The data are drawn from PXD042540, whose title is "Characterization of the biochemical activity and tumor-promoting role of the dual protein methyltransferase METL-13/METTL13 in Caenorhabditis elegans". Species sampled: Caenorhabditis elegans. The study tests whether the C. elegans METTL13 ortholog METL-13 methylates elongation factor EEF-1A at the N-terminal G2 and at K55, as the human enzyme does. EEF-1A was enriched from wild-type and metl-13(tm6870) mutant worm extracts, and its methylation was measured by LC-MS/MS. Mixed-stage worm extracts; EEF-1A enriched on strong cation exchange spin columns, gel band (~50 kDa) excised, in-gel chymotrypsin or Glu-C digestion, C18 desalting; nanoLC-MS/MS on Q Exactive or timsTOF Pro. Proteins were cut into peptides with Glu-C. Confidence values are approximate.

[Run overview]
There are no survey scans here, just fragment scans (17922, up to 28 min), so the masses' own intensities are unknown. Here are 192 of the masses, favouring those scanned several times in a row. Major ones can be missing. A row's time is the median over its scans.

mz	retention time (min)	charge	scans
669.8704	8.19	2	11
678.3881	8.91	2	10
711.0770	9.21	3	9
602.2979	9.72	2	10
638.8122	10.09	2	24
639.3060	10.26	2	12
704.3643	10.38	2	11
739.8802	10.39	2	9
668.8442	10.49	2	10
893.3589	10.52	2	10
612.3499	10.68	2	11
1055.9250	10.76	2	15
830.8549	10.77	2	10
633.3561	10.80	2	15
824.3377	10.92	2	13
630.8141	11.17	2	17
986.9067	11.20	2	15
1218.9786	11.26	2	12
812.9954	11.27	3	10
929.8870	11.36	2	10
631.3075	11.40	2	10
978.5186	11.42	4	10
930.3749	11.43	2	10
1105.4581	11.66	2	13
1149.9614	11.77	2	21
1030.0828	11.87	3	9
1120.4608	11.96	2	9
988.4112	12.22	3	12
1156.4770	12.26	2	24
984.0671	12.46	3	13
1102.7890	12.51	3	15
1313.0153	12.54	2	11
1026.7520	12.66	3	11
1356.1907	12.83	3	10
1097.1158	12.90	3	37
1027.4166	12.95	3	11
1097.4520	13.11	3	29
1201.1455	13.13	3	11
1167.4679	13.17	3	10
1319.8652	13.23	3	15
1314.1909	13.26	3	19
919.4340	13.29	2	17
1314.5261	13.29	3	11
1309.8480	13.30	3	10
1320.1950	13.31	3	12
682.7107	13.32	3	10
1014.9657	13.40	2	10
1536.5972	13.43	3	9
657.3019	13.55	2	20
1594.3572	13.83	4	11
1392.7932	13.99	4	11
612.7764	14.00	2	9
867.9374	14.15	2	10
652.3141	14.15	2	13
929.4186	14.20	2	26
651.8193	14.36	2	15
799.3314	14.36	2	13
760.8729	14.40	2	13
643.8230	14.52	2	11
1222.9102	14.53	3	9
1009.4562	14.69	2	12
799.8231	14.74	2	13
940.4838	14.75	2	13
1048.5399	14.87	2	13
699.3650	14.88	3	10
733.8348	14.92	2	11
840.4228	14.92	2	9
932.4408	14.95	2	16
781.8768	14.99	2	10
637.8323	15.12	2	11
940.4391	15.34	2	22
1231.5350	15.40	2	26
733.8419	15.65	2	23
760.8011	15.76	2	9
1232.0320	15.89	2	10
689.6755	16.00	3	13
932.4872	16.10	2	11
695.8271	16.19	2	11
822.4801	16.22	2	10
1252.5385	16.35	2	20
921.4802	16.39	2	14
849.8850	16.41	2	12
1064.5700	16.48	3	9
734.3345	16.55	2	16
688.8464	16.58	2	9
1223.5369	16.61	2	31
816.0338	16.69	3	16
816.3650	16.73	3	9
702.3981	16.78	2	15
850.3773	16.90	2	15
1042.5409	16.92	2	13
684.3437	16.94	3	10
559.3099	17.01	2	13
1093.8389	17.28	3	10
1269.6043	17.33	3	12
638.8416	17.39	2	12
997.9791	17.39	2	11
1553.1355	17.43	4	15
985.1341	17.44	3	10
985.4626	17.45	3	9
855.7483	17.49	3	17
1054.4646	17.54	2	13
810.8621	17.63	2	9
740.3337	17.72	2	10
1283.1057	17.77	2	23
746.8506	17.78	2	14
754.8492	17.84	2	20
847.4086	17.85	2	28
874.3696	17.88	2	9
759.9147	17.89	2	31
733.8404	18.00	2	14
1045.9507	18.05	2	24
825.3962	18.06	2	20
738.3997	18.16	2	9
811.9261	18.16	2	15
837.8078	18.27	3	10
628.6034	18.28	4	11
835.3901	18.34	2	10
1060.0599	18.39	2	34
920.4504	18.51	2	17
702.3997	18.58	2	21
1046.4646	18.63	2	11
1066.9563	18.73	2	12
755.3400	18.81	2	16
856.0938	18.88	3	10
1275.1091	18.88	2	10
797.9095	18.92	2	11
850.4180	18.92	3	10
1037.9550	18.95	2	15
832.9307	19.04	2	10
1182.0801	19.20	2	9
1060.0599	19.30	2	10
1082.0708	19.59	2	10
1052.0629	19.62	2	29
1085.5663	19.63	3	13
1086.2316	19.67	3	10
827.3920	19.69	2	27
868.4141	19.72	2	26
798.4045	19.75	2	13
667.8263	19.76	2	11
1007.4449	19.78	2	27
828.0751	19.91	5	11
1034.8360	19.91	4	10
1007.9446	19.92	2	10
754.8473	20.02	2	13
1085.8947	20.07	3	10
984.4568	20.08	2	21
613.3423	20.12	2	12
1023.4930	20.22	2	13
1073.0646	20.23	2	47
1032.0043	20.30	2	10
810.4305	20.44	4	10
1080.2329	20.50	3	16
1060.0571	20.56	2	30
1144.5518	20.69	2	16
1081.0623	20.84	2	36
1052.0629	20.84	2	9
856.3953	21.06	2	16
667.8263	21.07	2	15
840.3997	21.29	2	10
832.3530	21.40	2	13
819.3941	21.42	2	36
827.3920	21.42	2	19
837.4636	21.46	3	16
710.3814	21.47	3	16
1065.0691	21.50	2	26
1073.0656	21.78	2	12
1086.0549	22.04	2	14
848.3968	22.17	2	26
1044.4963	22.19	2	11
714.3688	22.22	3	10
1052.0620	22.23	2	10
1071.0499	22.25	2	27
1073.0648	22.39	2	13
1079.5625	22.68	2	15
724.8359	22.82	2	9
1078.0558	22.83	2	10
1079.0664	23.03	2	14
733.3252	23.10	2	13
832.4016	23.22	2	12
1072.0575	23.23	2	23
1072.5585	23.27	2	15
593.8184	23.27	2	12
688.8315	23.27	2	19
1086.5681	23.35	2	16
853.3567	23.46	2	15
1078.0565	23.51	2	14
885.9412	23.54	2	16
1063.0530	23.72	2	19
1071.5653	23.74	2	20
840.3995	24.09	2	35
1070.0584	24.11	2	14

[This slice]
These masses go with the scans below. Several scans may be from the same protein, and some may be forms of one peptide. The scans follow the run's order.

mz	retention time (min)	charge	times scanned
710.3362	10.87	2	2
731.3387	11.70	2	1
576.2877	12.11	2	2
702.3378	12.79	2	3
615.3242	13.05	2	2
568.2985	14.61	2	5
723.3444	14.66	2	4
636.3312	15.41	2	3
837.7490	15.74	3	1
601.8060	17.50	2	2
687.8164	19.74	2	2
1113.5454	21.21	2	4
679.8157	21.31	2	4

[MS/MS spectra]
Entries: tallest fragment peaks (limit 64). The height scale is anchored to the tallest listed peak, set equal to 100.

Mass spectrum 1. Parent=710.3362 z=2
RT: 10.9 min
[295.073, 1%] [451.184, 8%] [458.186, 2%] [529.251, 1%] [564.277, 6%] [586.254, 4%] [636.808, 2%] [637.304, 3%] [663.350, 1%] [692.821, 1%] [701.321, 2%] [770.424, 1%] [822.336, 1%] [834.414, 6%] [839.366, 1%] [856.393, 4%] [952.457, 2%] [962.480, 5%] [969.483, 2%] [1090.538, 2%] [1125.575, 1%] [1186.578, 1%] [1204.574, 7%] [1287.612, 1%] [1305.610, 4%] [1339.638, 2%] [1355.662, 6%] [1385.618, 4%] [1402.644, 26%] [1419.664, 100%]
Suggested sequence: NTNQQGNVIRM[+15.9949]E
Reliability: very high
Other candidates: n/a
What each peak is: 1419.664 = prec, 1204.574 = y10, 834.414 = y7, 564.277 = y4, 962.480 = y8, 586.254 = b5, 1305.610 = y11, 856.393 = b8, 1090.538 = y9, 969.483 = b9, 701.321 = prec-H2O++, 952.457 = b9-NH3, 636.808 = b11++, 1287.612 = y11-H2O, 839.366 = b8-NH3, 1125.575 = b10, 1186.578 = y10-H2O, 663.350 = y5

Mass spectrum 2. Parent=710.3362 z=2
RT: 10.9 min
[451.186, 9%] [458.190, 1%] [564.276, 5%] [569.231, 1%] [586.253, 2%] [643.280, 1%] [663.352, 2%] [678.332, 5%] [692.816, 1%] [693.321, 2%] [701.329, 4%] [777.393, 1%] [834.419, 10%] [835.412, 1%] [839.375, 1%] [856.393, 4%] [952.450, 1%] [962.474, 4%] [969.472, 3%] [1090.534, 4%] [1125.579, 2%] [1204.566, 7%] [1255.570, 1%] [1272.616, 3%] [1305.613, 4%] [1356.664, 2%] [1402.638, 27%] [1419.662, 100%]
The same precursor as scan 1 and at about the same time. The peaks in common include scan 1's b10, y4, y5, y7, y8, y9, y10 and y11.
Suggested sequence: NTNQQGNVIRM[+15.9949]E
Reliability: very high
Other candidates: n/a
What each peak is: 1419.662 = prec, 834.419 = y7, 1204.566 = y10, 564.276 = y4, 1305.613 = y11, 962.474 = y8, 1090.534 = y9, 856.393 = b8, 701.329 = prec-H2O++, 969.472 = b9, 1272.616 = b11, 586.253 = b5, 1125.579 = b10, 663.352 = y5, 952.450 = b9-NH3, 1255.570 = b11-NH3, 777.393 = y6, 839.375 = b8-NH3, 569.231 = b5-NH3, 643.280 = b6

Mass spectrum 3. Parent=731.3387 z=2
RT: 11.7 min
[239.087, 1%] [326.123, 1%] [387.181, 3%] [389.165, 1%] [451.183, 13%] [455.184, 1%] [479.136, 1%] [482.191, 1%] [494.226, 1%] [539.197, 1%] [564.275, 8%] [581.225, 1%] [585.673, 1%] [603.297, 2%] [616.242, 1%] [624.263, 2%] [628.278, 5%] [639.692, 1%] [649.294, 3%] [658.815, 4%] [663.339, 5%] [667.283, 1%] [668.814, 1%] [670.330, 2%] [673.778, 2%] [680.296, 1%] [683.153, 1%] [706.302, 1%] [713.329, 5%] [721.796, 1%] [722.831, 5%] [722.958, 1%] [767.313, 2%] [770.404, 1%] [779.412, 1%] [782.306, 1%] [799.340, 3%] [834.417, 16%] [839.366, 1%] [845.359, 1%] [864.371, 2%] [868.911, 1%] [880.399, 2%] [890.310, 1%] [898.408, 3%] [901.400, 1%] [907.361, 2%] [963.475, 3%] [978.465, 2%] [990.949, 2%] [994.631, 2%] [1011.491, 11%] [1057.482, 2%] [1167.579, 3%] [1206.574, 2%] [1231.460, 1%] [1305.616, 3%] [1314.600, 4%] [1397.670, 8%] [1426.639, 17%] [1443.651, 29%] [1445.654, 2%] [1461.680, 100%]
Relative to scan 1, the neutral mass is about 42.01 Da heavier. The peaks in common include that scan's y4, y5, y7 and y11. Moved by the same mass: that scan's b8 to 898.408, b9 to 1011.491, b10 to 1167.579.
Suggested sequence: [+42.0106]-NTNQQGNVIRM[+15.9949]E
Reliability: high
Other candidates: n/a
What each peak is: 1461.680 = prec, 834.417 = y7, 1011.491 = b9, 564.275 = y4, 628.278 = b5, 722.831 = prec-NH3++, 663.339 = y5, 1314.600 = b11, 898.408 = b8, 799.340 = b7, 1305.616 = y11, 1167.579 = b10, 649.294 = b11-NH3++, 880.399 = b8-H2O, 782.306 = b7-NH3, 667.283 = b6-H2O, 482.191 = b4-H2O

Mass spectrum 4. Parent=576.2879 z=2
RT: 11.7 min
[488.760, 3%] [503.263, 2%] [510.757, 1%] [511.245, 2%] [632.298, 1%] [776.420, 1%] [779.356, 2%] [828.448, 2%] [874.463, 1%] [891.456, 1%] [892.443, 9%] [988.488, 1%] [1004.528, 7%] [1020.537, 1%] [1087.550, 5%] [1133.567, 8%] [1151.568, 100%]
Suggested sequence: MKLKM[+15.9949]QDLE
Reliability: high
Other candidates: n/a
What each peak is: 892.443 = y7, 1004.528 = b8, 828.448 = y7-CH4SO, 779.356 = y6, 776.420 = b6, 891.456 = b7, 1020.537 = y8

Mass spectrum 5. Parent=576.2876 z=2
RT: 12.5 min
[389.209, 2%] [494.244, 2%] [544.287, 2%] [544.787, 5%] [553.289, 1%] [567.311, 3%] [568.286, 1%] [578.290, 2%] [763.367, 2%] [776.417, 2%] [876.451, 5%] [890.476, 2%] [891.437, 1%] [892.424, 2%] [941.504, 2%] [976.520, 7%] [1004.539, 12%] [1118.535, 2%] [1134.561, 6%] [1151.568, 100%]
Suggested sequence: M[+15.9949]KLKMQDLE
Reliability: high
Other candidates: n/a
What each peak is: 876.451 = y7, 776.417 = b6, 763.367 = y6, 891.437 = b7

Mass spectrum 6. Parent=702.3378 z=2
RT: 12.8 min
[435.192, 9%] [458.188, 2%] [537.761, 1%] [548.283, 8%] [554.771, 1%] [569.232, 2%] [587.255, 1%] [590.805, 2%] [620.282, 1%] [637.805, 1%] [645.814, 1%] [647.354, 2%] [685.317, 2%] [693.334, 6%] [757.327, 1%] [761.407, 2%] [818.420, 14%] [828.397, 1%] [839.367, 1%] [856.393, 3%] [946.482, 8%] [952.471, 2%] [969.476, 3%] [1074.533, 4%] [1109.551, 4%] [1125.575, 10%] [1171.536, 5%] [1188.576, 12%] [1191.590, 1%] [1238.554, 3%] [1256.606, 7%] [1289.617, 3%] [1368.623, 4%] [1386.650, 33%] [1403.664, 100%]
Compared with scan 1, this peptide measures about 16.00 Da lighter. Shared peaks include scan 1's b8, b9 and b10. Shifted by that mass: that scan's y4 to 548.283, y5 to 647.354, y7 to 818.420, y8 to 946.482, y9 to 1074.533.
Suggested sequence: NTNQQGNVIRME
Reliability: very high
Other candidates: n/a
What each peak is: 1403.664 = prec, 818.420 = y7, 1188.576 = y10, 1125.575 = b10, 548.283 = y4, 946.482 = y8, 1256.606 = b11, 693.334 = prec-H2O++, 1171.536 = y10-NH3, 1074.533 = y9, 856.393 = b8, 969.476 = b9, 1289.617 = y11, 761.407 = y6, 647.354 = y5, 569.232 = b5-NH3, 839.367 = b8-NH3, 757.327 = b7, 554.771 = b10-NH3++, 537.761 = y9++, 828.397 = a8

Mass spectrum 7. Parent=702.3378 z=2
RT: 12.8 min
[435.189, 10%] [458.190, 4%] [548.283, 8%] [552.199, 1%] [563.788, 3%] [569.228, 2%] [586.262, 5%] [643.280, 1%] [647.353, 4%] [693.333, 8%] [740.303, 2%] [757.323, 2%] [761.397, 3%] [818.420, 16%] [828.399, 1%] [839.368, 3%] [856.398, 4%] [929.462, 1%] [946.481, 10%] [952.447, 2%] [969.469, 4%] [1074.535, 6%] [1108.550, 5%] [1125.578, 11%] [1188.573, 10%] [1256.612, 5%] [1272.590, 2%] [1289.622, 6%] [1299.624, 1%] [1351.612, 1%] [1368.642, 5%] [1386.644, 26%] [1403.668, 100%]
The same precursor as scan 6 and at about the same time. Recurring here: that scan's y4, y5, y6, y7, y8, y9, y10 and y11.
Suggested sequence: NTNQQGNVIRME
Reliability: very high
Other candidates: n/a
What each peak is: 1403.668 = prec, 818.420 = y7, 1125.578 = b10, 1188.573 = y10, 946.481 = y8, 693.333 = prec-H2O++, 548.283 = y4, 1074.535 = y9, 1289.622 = y11, 1108.550 = b10-NH3, 1256.612 = b11, 586.262 = b5, 969.469 = b9, 647.353 = y5, 856.398 = b8, 761.397 = y6, 839.368 = b8-NH3, 952.447 = b9-NH3, 1272.590 = y11-NH3, 740.303 = b7-NH3, 757.323 = b7, 569.228 = b5-NH3, 828.399 = a8, 643.280 = b6, 929.462 = y8-NH3

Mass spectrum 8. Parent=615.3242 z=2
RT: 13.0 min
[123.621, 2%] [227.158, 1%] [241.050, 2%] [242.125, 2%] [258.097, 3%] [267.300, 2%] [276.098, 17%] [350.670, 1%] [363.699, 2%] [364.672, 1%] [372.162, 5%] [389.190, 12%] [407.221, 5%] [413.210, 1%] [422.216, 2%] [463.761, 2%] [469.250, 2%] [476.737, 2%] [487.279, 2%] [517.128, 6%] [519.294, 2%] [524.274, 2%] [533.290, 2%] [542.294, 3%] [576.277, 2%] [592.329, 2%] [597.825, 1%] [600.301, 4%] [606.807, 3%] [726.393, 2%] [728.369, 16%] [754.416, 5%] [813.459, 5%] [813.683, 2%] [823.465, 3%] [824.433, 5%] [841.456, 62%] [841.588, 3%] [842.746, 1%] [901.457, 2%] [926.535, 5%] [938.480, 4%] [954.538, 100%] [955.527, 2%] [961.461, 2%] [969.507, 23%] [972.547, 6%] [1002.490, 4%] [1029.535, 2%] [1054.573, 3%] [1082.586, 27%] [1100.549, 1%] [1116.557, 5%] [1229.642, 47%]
Suggested sequence: ISQRDQLIQE
Reliability: very high
Other candidates: n/a
What each peak is: 954.538 = b8, 841.456 = b7, 1229.642 = prec, 1082.586 = b9, 728.369 = b6, 926.535 = a8, 824.433 = b7-NH3, 1116.557 = y9, 813.459 = a7, 600.301 = b5, 606.807 = prec-NH3++, 901.457 = y7, 469.250 = b8-NH3++, 533.290 = b9-NH3++, 1029.535 = y8

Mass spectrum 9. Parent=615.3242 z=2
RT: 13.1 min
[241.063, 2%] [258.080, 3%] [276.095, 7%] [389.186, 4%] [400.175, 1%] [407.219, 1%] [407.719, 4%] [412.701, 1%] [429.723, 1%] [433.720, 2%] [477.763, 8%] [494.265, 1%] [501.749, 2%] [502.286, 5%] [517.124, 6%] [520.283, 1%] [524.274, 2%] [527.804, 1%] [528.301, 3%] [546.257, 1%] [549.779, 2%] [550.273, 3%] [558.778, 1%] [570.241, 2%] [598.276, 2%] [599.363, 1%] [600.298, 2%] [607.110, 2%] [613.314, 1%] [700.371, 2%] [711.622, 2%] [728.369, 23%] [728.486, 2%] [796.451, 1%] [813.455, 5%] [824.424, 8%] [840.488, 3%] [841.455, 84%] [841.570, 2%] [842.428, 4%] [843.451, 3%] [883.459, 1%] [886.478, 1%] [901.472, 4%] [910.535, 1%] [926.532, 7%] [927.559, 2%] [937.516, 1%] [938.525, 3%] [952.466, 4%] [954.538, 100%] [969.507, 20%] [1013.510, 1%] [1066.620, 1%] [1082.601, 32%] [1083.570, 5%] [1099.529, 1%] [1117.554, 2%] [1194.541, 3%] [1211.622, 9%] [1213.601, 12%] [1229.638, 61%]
The same precursor as scan 8 and at about the same time. Shared peaks include scan 8's b6, b7, b8, b9 and y7.
Suggested sequence: ISQRDQLIQE
Reliability: very high
Other candidates: n/a
What each peak is: 954.538 = b8, 841.455 = b7, 1082.601 = b9, 728.369 = b6, 477.763 = b8++, 824.424 = b7-NH3, 502.286 = y4, 813.455 = a7, 901.472 = y7, 550.273 = y9-NH3++, 700.371 = a6, 549.779 = y9-H2O++, 613.314 = y5-NH3, 558.778 = y9++, 883.459 = y7-H2O, 937.516 = b8-NH3, 1099.529 = y9-NH3

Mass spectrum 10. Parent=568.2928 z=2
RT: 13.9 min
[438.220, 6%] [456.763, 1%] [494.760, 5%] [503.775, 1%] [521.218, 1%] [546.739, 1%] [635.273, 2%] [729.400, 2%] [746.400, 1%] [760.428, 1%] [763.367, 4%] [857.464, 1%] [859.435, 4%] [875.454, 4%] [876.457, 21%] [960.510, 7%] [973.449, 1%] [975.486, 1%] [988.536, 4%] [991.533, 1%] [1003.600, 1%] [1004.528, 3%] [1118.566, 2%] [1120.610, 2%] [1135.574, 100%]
Relative to scan 5, the neutral mass is about 15.99 Da lighter. Shared peaks include scan 5's y6 and y7. Shifted by that mass: that scan's b6 to 760.428, b7 to 875.454.
Suggested sequence: MKLKMQDLE
Reliability: very high
Other candidates: n/a
What each peak is: 876.457 = y7, 438.220 = b7++, 494.760 = b8++, 763.367 = y6, 875.454 = b7, 859.435 = y7-NH3, 988.536 = b8, 1004.528 = y8, 635.273 = y5, 760.428 = b6

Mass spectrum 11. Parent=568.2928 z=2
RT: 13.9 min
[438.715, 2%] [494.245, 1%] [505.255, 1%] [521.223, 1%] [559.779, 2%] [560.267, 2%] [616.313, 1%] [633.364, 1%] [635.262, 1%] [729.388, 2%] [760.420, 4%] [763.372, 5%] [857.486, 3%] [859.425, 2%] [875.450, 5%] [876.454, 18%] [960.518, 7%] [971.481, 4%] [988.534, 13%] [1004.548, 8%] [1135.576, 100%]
Same precursor as scan 10 and at about the same time. Recurring here: that scan's b6, b7, b8, y5, y6, y7 and y8.
Suggested sequence: MKLKMQDLE
Reliability: very high
Other candidates: n/a
What each peak is: 876.454 = y7, 988.534 = b8, 1004.548 = y8, 763.372 = y6, 875.450 = b7, 760.420 = b6, 859.425 = y7-NH3, 559.779 = prec-NH3++, 635.262 = y5

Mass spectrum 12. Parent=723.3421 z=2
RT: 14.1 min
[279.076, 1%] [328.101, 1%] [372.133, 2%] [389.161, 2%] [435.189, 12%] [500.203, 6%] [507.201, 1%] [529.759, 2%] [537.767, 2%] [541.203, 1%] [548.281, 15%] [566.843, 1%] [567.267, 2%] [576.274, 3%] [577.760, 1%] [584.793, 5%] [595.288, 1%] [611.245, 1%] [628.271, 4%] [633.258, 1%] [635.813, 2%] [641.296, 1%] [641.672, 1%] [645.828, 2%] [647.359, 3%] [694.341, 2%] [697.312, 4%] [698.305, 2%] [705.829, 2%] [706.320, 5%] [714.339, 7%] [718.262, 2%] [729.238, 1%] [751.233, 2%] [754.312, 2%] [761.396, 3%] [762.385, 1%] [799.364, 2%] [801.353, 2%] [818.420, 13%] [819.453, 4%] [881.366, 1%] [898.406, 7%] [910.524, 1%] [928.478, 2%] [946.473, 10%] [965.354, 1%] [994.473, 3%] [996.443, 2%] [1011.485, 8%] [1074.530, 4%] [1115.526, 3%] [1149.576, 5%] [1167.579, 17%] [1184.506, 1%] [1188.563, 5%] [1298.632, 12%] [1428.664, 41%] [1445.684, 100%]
Relative to scan 3, the neutral mass is about 15.99 Da lighter. Shared peaks include that scan's b5, b8, b9 and b10. Moved by the same mass: that scan's b11 to 1298.632, y4 to 548.281, y5 to 647.359, y7 to 818.420.
Suggested sequence: [+42.0106]-NTNQQGNVIRME
Reliability: moderate
Other candidates: n/a
What each peak is: 1445.684 = prec, 1167.579 = b10, 548.281 = y4, 818.420 = y7, 1298.632 = b11, 946.473 = y8, 1011.485 = b9, 898.406 = b8, 714.339 = prec-H2O++, 500.203 = b4, 1149.576 = b10-H2O, 1188.563 = y10, 628.271 = b5, 1074.530 = y9, 647.359 = y5, 994.473 = b9-NH3, 761.396 = y6, 537.767 = y9++, 928.478 = y8-H2O, 611.245 = b5-NH3, 641.296 = b11-NH3++, 881.366 = b8-NH3

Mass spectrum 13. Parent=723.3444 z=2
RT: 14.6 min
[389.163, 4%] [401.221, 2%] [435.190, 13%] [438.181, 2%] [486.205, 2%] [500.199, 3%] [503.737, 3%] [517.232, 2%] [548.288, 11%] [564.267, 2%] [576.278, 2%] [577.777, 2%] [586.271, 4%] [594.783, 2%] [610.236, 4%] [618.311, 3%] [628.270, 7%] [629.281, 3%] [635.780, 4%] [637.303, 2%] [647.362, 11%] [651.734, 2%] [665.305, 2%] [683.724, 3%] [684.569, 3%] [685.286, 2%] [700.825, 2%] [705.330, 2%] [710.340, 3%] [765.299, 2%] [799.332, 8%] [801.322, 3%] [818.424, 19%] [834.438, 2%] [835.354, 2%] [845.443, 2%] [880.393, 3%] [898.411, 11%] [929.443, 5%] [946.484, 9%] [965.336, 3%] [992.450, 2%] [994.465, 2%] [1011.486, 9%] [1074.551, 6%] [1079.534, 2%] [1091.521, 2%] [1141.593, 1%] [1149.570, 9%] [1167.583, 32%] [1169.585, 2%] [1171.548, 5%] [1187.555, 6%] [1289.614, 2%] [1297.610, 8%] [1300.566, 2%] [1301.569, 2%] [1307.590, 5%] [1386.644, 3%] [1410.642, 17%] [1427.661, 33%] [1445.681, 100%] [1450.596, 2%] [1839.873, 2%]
Relative to scan 3, the neutral mass is about 15.99 Da lighter. Recurring here: scan 3's b5, b7, b8, b9 and b10. Shifted by that mass: that scan's y4 to 548.288, y5 to 647.362, y7 to 818.424, y11 to 1289.614.
Suggested sequence: [+42.0106]-NTNQQGNVIRME
Reliability: high
Other candidates: n/a
What each peak is: 1445.681 = prec, 1167.583 = b10, 818.424 = y7, 898.411 = b8, 647.362 = y5, 548.288 = y4, 1149.570 = b10-H2O, 946.484 = y8, 1011.486 = b9, 799.332 = b7, 628.270 = b5, 1074.551 = y9, 929.443 = y8-NH3, 1171.548 = y10-NH3, 586.271 = y10-NH3++, 880.393 = b8-H2O, 594.783 = y10++, 994.465 = b9-NH3, 685.286 = b6, 1289.614 = y11

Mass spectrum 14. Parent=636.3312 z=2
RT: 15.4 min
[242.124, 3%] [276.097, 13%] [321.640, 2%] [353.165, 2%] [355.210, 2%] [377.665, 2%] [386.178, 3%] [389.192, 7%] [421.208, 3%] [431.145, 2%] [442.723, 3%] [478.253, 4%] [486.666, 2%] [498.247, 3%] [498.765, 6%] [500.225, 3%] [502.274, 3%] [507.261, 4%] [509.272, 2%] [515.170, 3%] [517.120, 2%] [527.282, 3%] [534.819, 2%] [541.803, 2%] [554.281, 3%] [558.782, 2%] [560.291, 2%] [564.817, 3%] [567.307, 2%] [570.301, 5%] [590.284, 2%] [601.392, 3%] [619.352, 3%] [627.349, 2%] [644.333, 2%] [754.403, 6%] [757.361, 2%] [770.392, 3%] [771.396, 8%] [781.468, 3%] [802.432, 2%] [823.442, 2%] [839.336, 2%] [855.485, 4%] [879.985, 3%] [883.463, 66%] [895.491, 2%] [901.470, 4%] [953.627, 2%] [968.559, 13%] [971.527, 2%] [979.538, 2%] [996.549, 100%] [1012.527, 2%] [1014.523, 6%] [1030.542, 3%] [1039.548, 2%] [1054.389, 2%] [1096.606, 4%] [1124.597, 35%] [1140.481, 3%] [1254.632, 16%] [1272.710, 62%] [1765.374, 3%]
Relative to scan 8, the neutral mass is about 42.01 Da heavier. Recurring here: that scan's y7. Shifted by that mass: that scan's b6 to 770.392, b7 to 883.463, b8 to 996.549, b9 to 1124.597.
Suggested sequence: [+42.0106]-ISQRDQLIQE
Reliability: high
Other candidates: n/a
What each peak is: 996.549 = b8, 883.463 = b7, 1124.597 = b9, 901.470 = y7, 1096.606 = a9, 442.723 = y7-NH3++, 770.392 = b6, 558.782 = y9++, 979.538 = b8-NH3

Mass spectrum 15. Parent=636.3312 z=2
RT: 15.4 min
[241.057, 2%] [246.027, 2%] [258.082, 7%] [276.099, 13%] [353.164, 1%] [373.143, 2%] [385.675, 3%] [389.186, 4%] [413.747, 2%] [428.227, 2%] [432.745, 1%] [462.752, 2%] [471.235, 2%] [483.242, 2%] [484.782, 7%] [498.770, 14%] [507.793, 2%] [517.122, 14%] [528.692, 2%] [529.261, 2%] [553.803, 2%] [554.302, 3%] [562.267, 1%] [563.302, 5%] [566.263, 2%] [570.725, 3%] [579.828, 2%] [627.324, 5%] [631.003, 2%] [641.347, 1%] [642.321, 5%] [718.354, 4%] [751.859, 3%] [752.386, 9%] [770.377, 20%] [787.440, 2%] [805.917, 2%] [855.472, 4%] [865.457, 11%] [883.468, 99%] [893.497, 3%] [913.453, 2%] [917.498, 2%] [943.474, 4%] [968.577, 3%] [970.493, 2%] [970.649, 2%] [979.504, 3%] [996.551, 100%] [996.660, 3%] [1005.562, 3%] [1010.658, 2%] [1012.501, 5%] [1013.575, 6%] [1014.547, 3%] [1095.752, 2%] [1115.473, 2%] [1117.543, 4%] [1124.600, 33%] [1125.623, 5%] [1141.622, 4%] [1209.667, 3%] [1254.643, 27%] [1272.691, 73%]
The same precursor as scan 14 and at about the same time. Shared peaks include scan 14's b6, b7, b8 and b9.
Suggested sequence: [+42.0106]-ISQRDQLIQE
Reliability: moderate
Other candidates: n/a
What each peak is: 996.551 = b8, 883.468 = b7, 1124.600 = b9, 770.377 = b6, 498.770 = b8++, 865.457 = b7-H2O, 642.321 = b5, 1012.501 = y8-NH3, 627.324 = prec-H2O++, 855.472 = a7, 554.302 = b9-NH3++, 979.504 = b8-NH3, 553.803 = b9-H2O++

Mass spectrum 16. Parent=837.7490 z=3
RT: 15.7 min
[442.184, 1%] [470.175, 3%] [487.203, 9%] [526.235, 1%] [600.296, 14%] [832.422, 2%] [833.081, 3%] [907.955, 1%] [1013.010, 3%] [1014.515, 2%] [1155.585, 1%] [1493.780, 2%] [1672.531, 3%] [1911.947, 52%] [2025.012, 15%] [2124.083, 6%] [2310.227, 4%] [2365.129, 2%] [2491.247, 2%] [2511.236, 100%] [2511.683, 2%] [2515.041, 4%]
Suggested sequence: DSANVIPNQGVDDVNKDAAKQLAE
Reliability: low
Other candidates: n/a
What each peak is: 2511.236 = prec, 1911.947 = y18, 2025.012 = y19, 600.296 = b6, 2124.083 = y20, 1013.010 = y19++

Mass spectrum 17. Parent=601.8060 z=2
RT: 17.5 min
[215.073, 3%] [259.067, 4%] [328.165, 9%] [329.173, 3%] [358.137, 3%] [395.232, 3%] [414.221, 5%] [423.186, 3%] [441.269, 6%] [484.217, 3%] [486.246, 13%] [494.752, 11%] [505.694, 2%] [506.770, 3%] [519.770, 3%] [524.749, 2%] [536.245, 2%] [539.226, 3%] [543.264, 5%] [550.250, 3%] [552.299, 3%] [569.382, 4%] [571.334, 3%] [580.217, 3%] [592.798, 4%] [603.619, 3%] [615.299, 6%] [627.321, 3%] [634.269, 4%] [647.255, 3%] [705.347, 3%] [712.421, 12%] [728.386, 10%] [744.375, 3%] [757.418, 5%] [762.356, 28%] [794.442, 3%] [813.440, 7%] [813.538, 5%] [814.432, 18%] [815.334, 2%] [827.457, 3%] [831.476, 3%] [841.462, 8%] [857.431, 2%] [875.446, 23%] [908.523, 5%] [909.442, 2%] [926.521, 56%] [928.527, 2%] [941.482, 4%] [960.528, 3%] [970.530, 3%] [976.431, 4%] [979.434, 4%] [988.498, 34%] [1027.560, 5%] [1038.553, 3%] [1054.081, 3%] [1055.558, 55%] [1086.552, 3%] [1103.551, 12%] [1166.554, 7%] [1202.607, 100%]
Suggested sequence: VDLLKDELEE
Reliability: very high
Other candidates: n/a
What each peak is: 926.521 = b8, 1055.558 = b9, 762.356 = y6, 875.446 = y7, 486.246 = y8-NH3++, 1103.551 = y9, 813.440 = b7, 441.269 = b4, 908.523 = b8-H2O, 543.264 = y9-H2O++, 592.798 = prec-H2O++, 634.269 = y5, 1038.553 = b9-NH3, 519.770 = b9-NH3++, 857.431 = y7-H2O

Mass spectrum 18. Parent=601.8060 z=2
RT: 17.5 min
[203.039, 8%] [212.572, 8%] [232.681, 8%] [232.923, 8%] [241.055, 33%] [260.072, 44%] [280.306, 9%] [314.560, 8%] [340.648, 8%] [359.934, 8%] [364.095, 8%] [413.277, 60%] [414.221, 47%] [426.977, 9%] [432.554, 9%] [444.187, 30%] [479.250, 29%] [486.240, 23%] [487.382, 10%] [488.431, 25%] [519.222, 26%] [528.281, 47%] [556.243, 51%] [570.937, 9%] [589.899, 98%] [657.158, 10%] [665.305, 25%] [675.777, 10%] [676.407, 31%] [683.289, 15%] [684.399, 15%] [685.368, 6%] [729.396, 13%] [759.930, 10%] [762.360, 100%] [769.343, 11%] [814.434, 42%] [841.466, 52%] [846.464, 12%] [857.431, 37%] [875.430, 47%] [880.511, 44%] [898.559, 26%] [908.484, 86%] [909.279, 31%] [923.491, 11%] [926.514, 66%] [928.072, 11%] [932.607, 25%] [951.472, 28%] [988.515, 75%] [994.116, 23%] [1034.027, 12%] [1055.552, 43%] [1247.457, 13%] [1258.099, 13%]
The same precursor as scan 17 and at about the same time. Recurring here: scan 17's b8, b9 and y7.
Suggested sequence: VDLLKDELEE
Reliability: very high
Other candidates: n/a
What each peak is: 988.515 = y8, 926.514 = b8, 528.281 = b9++, 875.430 = y7, 1055.552 = b9, 857.431 = y7-H2O, 519.222 = y4, 486.240 = y8-NH3++, 684.399 = b6

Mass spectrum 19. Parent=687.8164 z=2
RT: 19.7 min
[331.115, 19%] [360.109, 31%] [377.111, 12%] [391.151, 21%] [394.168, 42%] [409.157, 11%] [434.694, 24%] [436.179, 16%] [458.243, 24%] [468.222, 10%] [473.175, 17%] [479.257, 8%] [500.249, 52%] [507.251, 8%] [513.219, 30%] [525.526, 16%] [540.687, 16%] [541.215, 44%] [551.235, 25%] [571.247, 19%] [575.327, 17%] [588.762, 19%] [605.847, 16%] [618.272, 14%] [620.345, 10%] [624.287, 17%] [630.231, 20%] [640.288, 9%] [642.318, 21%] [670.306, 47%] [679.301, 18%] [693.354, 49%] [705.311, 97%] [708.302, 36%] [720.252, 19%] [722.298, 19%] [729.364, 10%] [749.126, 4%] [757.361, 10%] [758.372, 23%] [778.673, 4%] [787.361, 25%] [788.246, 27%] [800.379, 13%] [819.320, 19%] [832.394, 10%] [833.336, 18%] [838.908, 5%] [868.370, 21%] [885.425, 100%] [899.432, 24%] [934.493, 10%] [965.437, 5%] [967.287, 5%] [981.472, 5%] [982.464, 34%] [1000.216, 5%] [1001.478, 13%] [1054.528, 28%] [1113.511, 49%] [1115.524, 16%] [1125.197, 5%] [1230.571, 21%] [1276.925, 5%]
Suggested sequence: VM[+15.9949]FLYSQLDNE
Reliability: very high
Other candidates: n/a
What each peak is: 885.425 = b7, 705.311 = y6, 1113.511 = b9, 360.109 = y3-NH3, 868.370 = y7, 679.301 = prec-NH3++, 618.272 = y5, 757.361 = b6, 729.364 = a6, 981.472 = y8

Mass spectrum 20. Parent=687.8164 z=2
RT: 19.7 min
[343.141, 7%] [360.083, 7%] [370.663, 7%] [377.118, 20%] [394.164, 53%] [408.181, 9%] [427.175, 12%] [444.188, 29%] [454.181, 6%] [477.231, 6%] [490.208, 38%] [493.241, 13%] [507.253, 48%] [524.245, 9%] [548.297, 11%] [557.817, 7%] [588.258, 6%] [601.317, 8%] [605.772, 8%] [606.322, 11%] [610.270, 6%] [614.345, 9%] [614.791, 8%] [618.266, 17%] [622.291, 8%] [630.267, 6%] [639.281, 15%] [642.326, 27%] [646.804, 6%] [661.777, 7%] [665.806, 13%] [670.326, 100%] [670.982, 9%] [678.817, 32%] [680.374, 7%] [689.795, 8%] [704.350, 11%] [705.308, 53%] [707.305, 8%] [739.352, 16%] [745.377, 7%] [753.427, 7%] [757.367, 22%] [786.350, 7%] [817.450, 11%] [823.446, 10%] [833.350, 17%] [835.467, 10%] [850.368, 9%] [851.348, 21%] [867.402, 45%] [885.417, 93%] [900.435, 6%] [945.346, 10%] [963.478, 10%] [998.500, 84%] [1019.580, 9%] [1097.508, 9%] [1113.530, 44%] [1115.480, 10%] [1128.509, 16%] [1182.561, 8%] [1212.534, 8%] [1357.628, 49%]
Same precursor as scan 19 and at about the same time. The peaks in common include that scan's b6, b7, b9, y5 and y6.
Suggested sequence: VM[+15.9949]FLYSQLDNE
Reliability: very high
Other candidates: n/a
What each peak is: 670.326 = b5, 885.417 = b7, 998.500 = b8, 705.308 = y6, 867.402 = b7-H2O, 1113.530 = b9, 490.208 = y4, 678.817 = prec-H2O++, 757.367 = b6, 851.348 = y7-NH3, 618.266 = y5, 1128.509 = y9, 739.352 = b6-H2O, 850.368 = y7-H2O

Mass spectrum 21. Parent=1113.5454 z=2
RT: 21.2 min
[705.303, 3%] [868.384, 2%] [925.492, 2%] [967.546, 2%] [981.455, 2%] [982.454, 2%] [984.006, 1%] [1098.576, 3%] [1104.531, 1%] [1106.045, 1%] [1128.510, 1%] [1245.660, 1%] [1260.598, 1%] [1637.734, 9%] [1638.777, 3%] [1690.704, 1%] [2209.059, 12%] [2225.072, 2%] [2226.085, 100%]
Compared with scan 19, the neutral mass is about 851.46 Da heavier. Shared peaks include scan 19's y6, y7 and y8.
Suggested sequence: LQDRVQQVMFLYSQLDNE
Reliability: high
Other candidates: n/a
What each peak is: 2226.085 = prec, 705.303 = y6, 1098.576 = b9, 868.384 = y7, 967.546 = b8, 982.454 = y8 M+1, 925.492 = b15++, 981.455 = y8, 1245.660 = b10, 1104.531 = prec-H2O++, 1128.510 = y9

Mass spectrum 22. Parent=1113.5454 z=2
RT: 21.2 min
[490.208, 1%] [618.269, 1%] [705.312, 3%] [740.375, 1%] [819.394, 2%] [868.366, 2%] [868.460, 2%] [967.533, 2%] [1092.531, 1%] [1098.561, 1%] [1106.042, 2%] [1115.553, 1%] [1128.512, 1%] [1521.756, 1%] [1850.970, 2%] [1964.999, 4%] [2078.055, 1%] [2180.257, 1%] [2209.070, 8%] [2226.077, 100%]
Same precursor as scan 21 and at about the same time. Shared peaks include that scan's b8, b9, y6, y7 and y9.
Suggested sequence: LQDRVQQVMFLYSQLDNE
Reliability: high
Other candidates: n/a
What each peak is: 2226.077 = prec, 1964.999 = b16, 705.312 = y6, 868.366 = y7, 967.533 = b8, 868.460 = b7, 1098.561 = b9, 490.208 = y4, 1128.512 = y9, 618.269 = y5

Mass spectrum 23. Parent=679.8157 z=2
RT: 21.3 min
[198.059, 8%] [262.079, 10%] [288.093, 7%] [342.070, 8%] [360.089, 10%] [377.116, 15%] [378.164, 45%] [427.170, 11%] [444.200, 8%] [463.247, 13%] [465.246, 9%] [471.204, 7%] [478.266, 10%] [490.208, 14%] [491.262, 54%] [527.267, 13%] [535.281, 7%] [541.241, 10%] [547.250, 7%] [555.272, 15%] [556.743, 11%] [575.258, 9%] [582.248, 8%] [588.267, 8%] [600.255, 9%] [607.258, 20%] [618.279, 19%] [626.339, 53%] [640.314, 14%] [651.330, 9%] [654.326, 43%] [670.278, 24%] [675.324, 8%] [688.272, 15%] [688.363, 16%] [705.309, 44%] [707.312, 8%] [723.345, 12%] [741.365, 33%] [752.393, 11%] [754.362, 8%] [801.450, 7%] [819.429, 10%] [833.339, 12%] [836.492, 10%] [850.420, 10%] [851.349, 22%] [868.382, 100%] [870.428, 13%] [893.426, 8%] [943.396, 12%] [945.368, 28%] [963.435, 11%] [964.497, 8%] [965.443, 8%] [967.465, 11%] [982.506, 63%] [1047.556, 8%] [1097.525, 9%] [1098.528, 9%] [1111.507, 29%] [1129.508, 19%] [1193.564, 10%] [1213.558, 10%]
Against scan 19, the neutral mass is about 16.00 Da lighter. Shared peaks include scan 19's y5, y6 and y7. Shifted by that mass: that scan's b6 to 741.365, b9 to 1097.525.
Suggested sequence: VMFLYSQLDNE
Reliability: very high
Other candidates: n/a
What each peak is: 868.382 = y7, 982.506 = b8, 491.262 = b4, 626.339 = a5, 705.309 = y6, 654.326 = b5, 741.365 = b6, 1111.507 = y9-NH3, 851.349 = y7-NH3, 618.279 = y5, 688.272 = y6-NH3, 490.208 = y4, 723.345 = b6-H2O, 963.435 = y8-H2O, 1193.564 = b10-H2O, 1098.528 = b9 M+1, 600.255 = y5-H2O, 1097.525 = b9, 964.497 = b8-H2O

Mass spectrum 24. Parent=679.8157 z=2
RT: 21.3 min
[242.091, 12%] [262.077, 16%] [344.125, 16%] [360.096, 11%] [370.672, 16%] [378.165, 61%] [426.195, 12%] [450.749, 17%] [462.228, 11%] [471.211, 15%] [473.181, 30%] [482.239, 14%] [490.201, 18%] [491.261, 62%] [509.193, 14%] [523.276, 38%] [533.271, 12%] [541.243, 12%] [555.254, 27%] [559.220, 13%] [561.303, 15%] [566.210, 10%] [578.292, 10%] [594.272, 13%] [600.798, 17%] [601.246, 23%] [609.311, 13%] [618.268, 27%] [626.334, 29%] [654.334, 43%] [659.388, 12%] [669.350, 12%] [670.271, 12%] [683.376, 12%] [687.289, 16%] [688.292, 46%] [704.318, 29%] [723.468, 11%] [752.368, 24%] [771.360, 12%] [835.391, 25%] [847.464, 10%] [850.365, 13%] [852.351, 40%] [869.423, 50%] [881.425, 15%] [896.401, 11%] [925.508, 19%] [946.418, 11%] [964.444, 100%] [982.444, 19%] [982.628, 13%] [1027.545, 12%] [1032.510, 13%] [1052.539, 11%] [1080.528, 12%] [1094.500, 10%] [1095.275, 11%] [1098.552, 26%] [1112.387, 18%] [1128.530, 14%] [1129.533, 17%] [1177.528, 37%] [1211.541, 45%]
Same precursor as scan 23 and at about the same time. The peaks in common include scan 23's b4, b5 and y5.
Suggested sequence: VMFLYSQLDNE
Reliability: very high
Other candidates: n/a
What each peak is: 964.444 = y8-NH3, 491.261 = b4, 869.423 = b7, 688.292 = y6-NH3, 654.334 = b5, 473.181 = y4-NH3, 626.334 = a5, 618.268 = y5, 601.246 = y5-NH3, 1129.533 = y9 M+1, 687.289 = y6-H2O, 1128.530 = y9, 850.365 = y7-H2O, 1080.528 = b9-NH3

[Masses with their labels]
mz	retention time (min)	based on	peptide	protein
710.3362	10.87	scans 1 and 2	NTNQQGNVIRM[+15.9949]E	flap-1
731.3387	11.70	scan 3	[+42.0106]-NTNQQGNVIRM[+15.9949]E	flap-1
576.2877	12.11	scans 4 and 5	MKLKM[+15.9949]QDLE	flap-1
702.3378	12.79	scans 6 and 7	NTNQQGNVIRME	flap-1
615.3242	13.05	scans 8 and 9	ISQRDQLIQE	flap-1
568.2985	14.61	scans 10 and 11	MKLKMQDLE	flap-1
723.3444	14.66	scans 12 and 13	[+42.0106]-NTNQQGNVIRME	flap-1
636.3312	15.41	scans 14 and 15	[+42.0106]-ISQRDQLIQE	flap-1
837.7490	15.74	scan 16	DSANVIPNQGVDDVNKDAAKQLAE (uncertain)	flap-1, if the peptide is right
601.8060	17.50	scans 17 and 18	VDLLKDELEE	flap-1
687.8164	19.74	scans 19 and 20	VM[+15.9949]FLYSQLDNE	flap-1
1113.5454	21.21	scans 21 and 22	LQDRVQQVMFLYSQLDNE	flap-1
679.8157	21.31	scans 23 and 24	VMFLYSQLDNE	flap-1

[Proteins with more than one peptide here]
- Scans 1, 2, 3, 4, 5, 6, 7, 8, 9, 10, 11, 13, 14, 17, 18, 19, 20, 21, 22, 23 and 24: 6 peptides of Leucine-rich repeat flightless-interacting protein 2 (flap-1, Q8MQ17). These scans cover residues 94-111, 119-128, 168-177, 287-295 and 298-309 of its 373 residues. Scans 12, 15 and 16 may belong here too.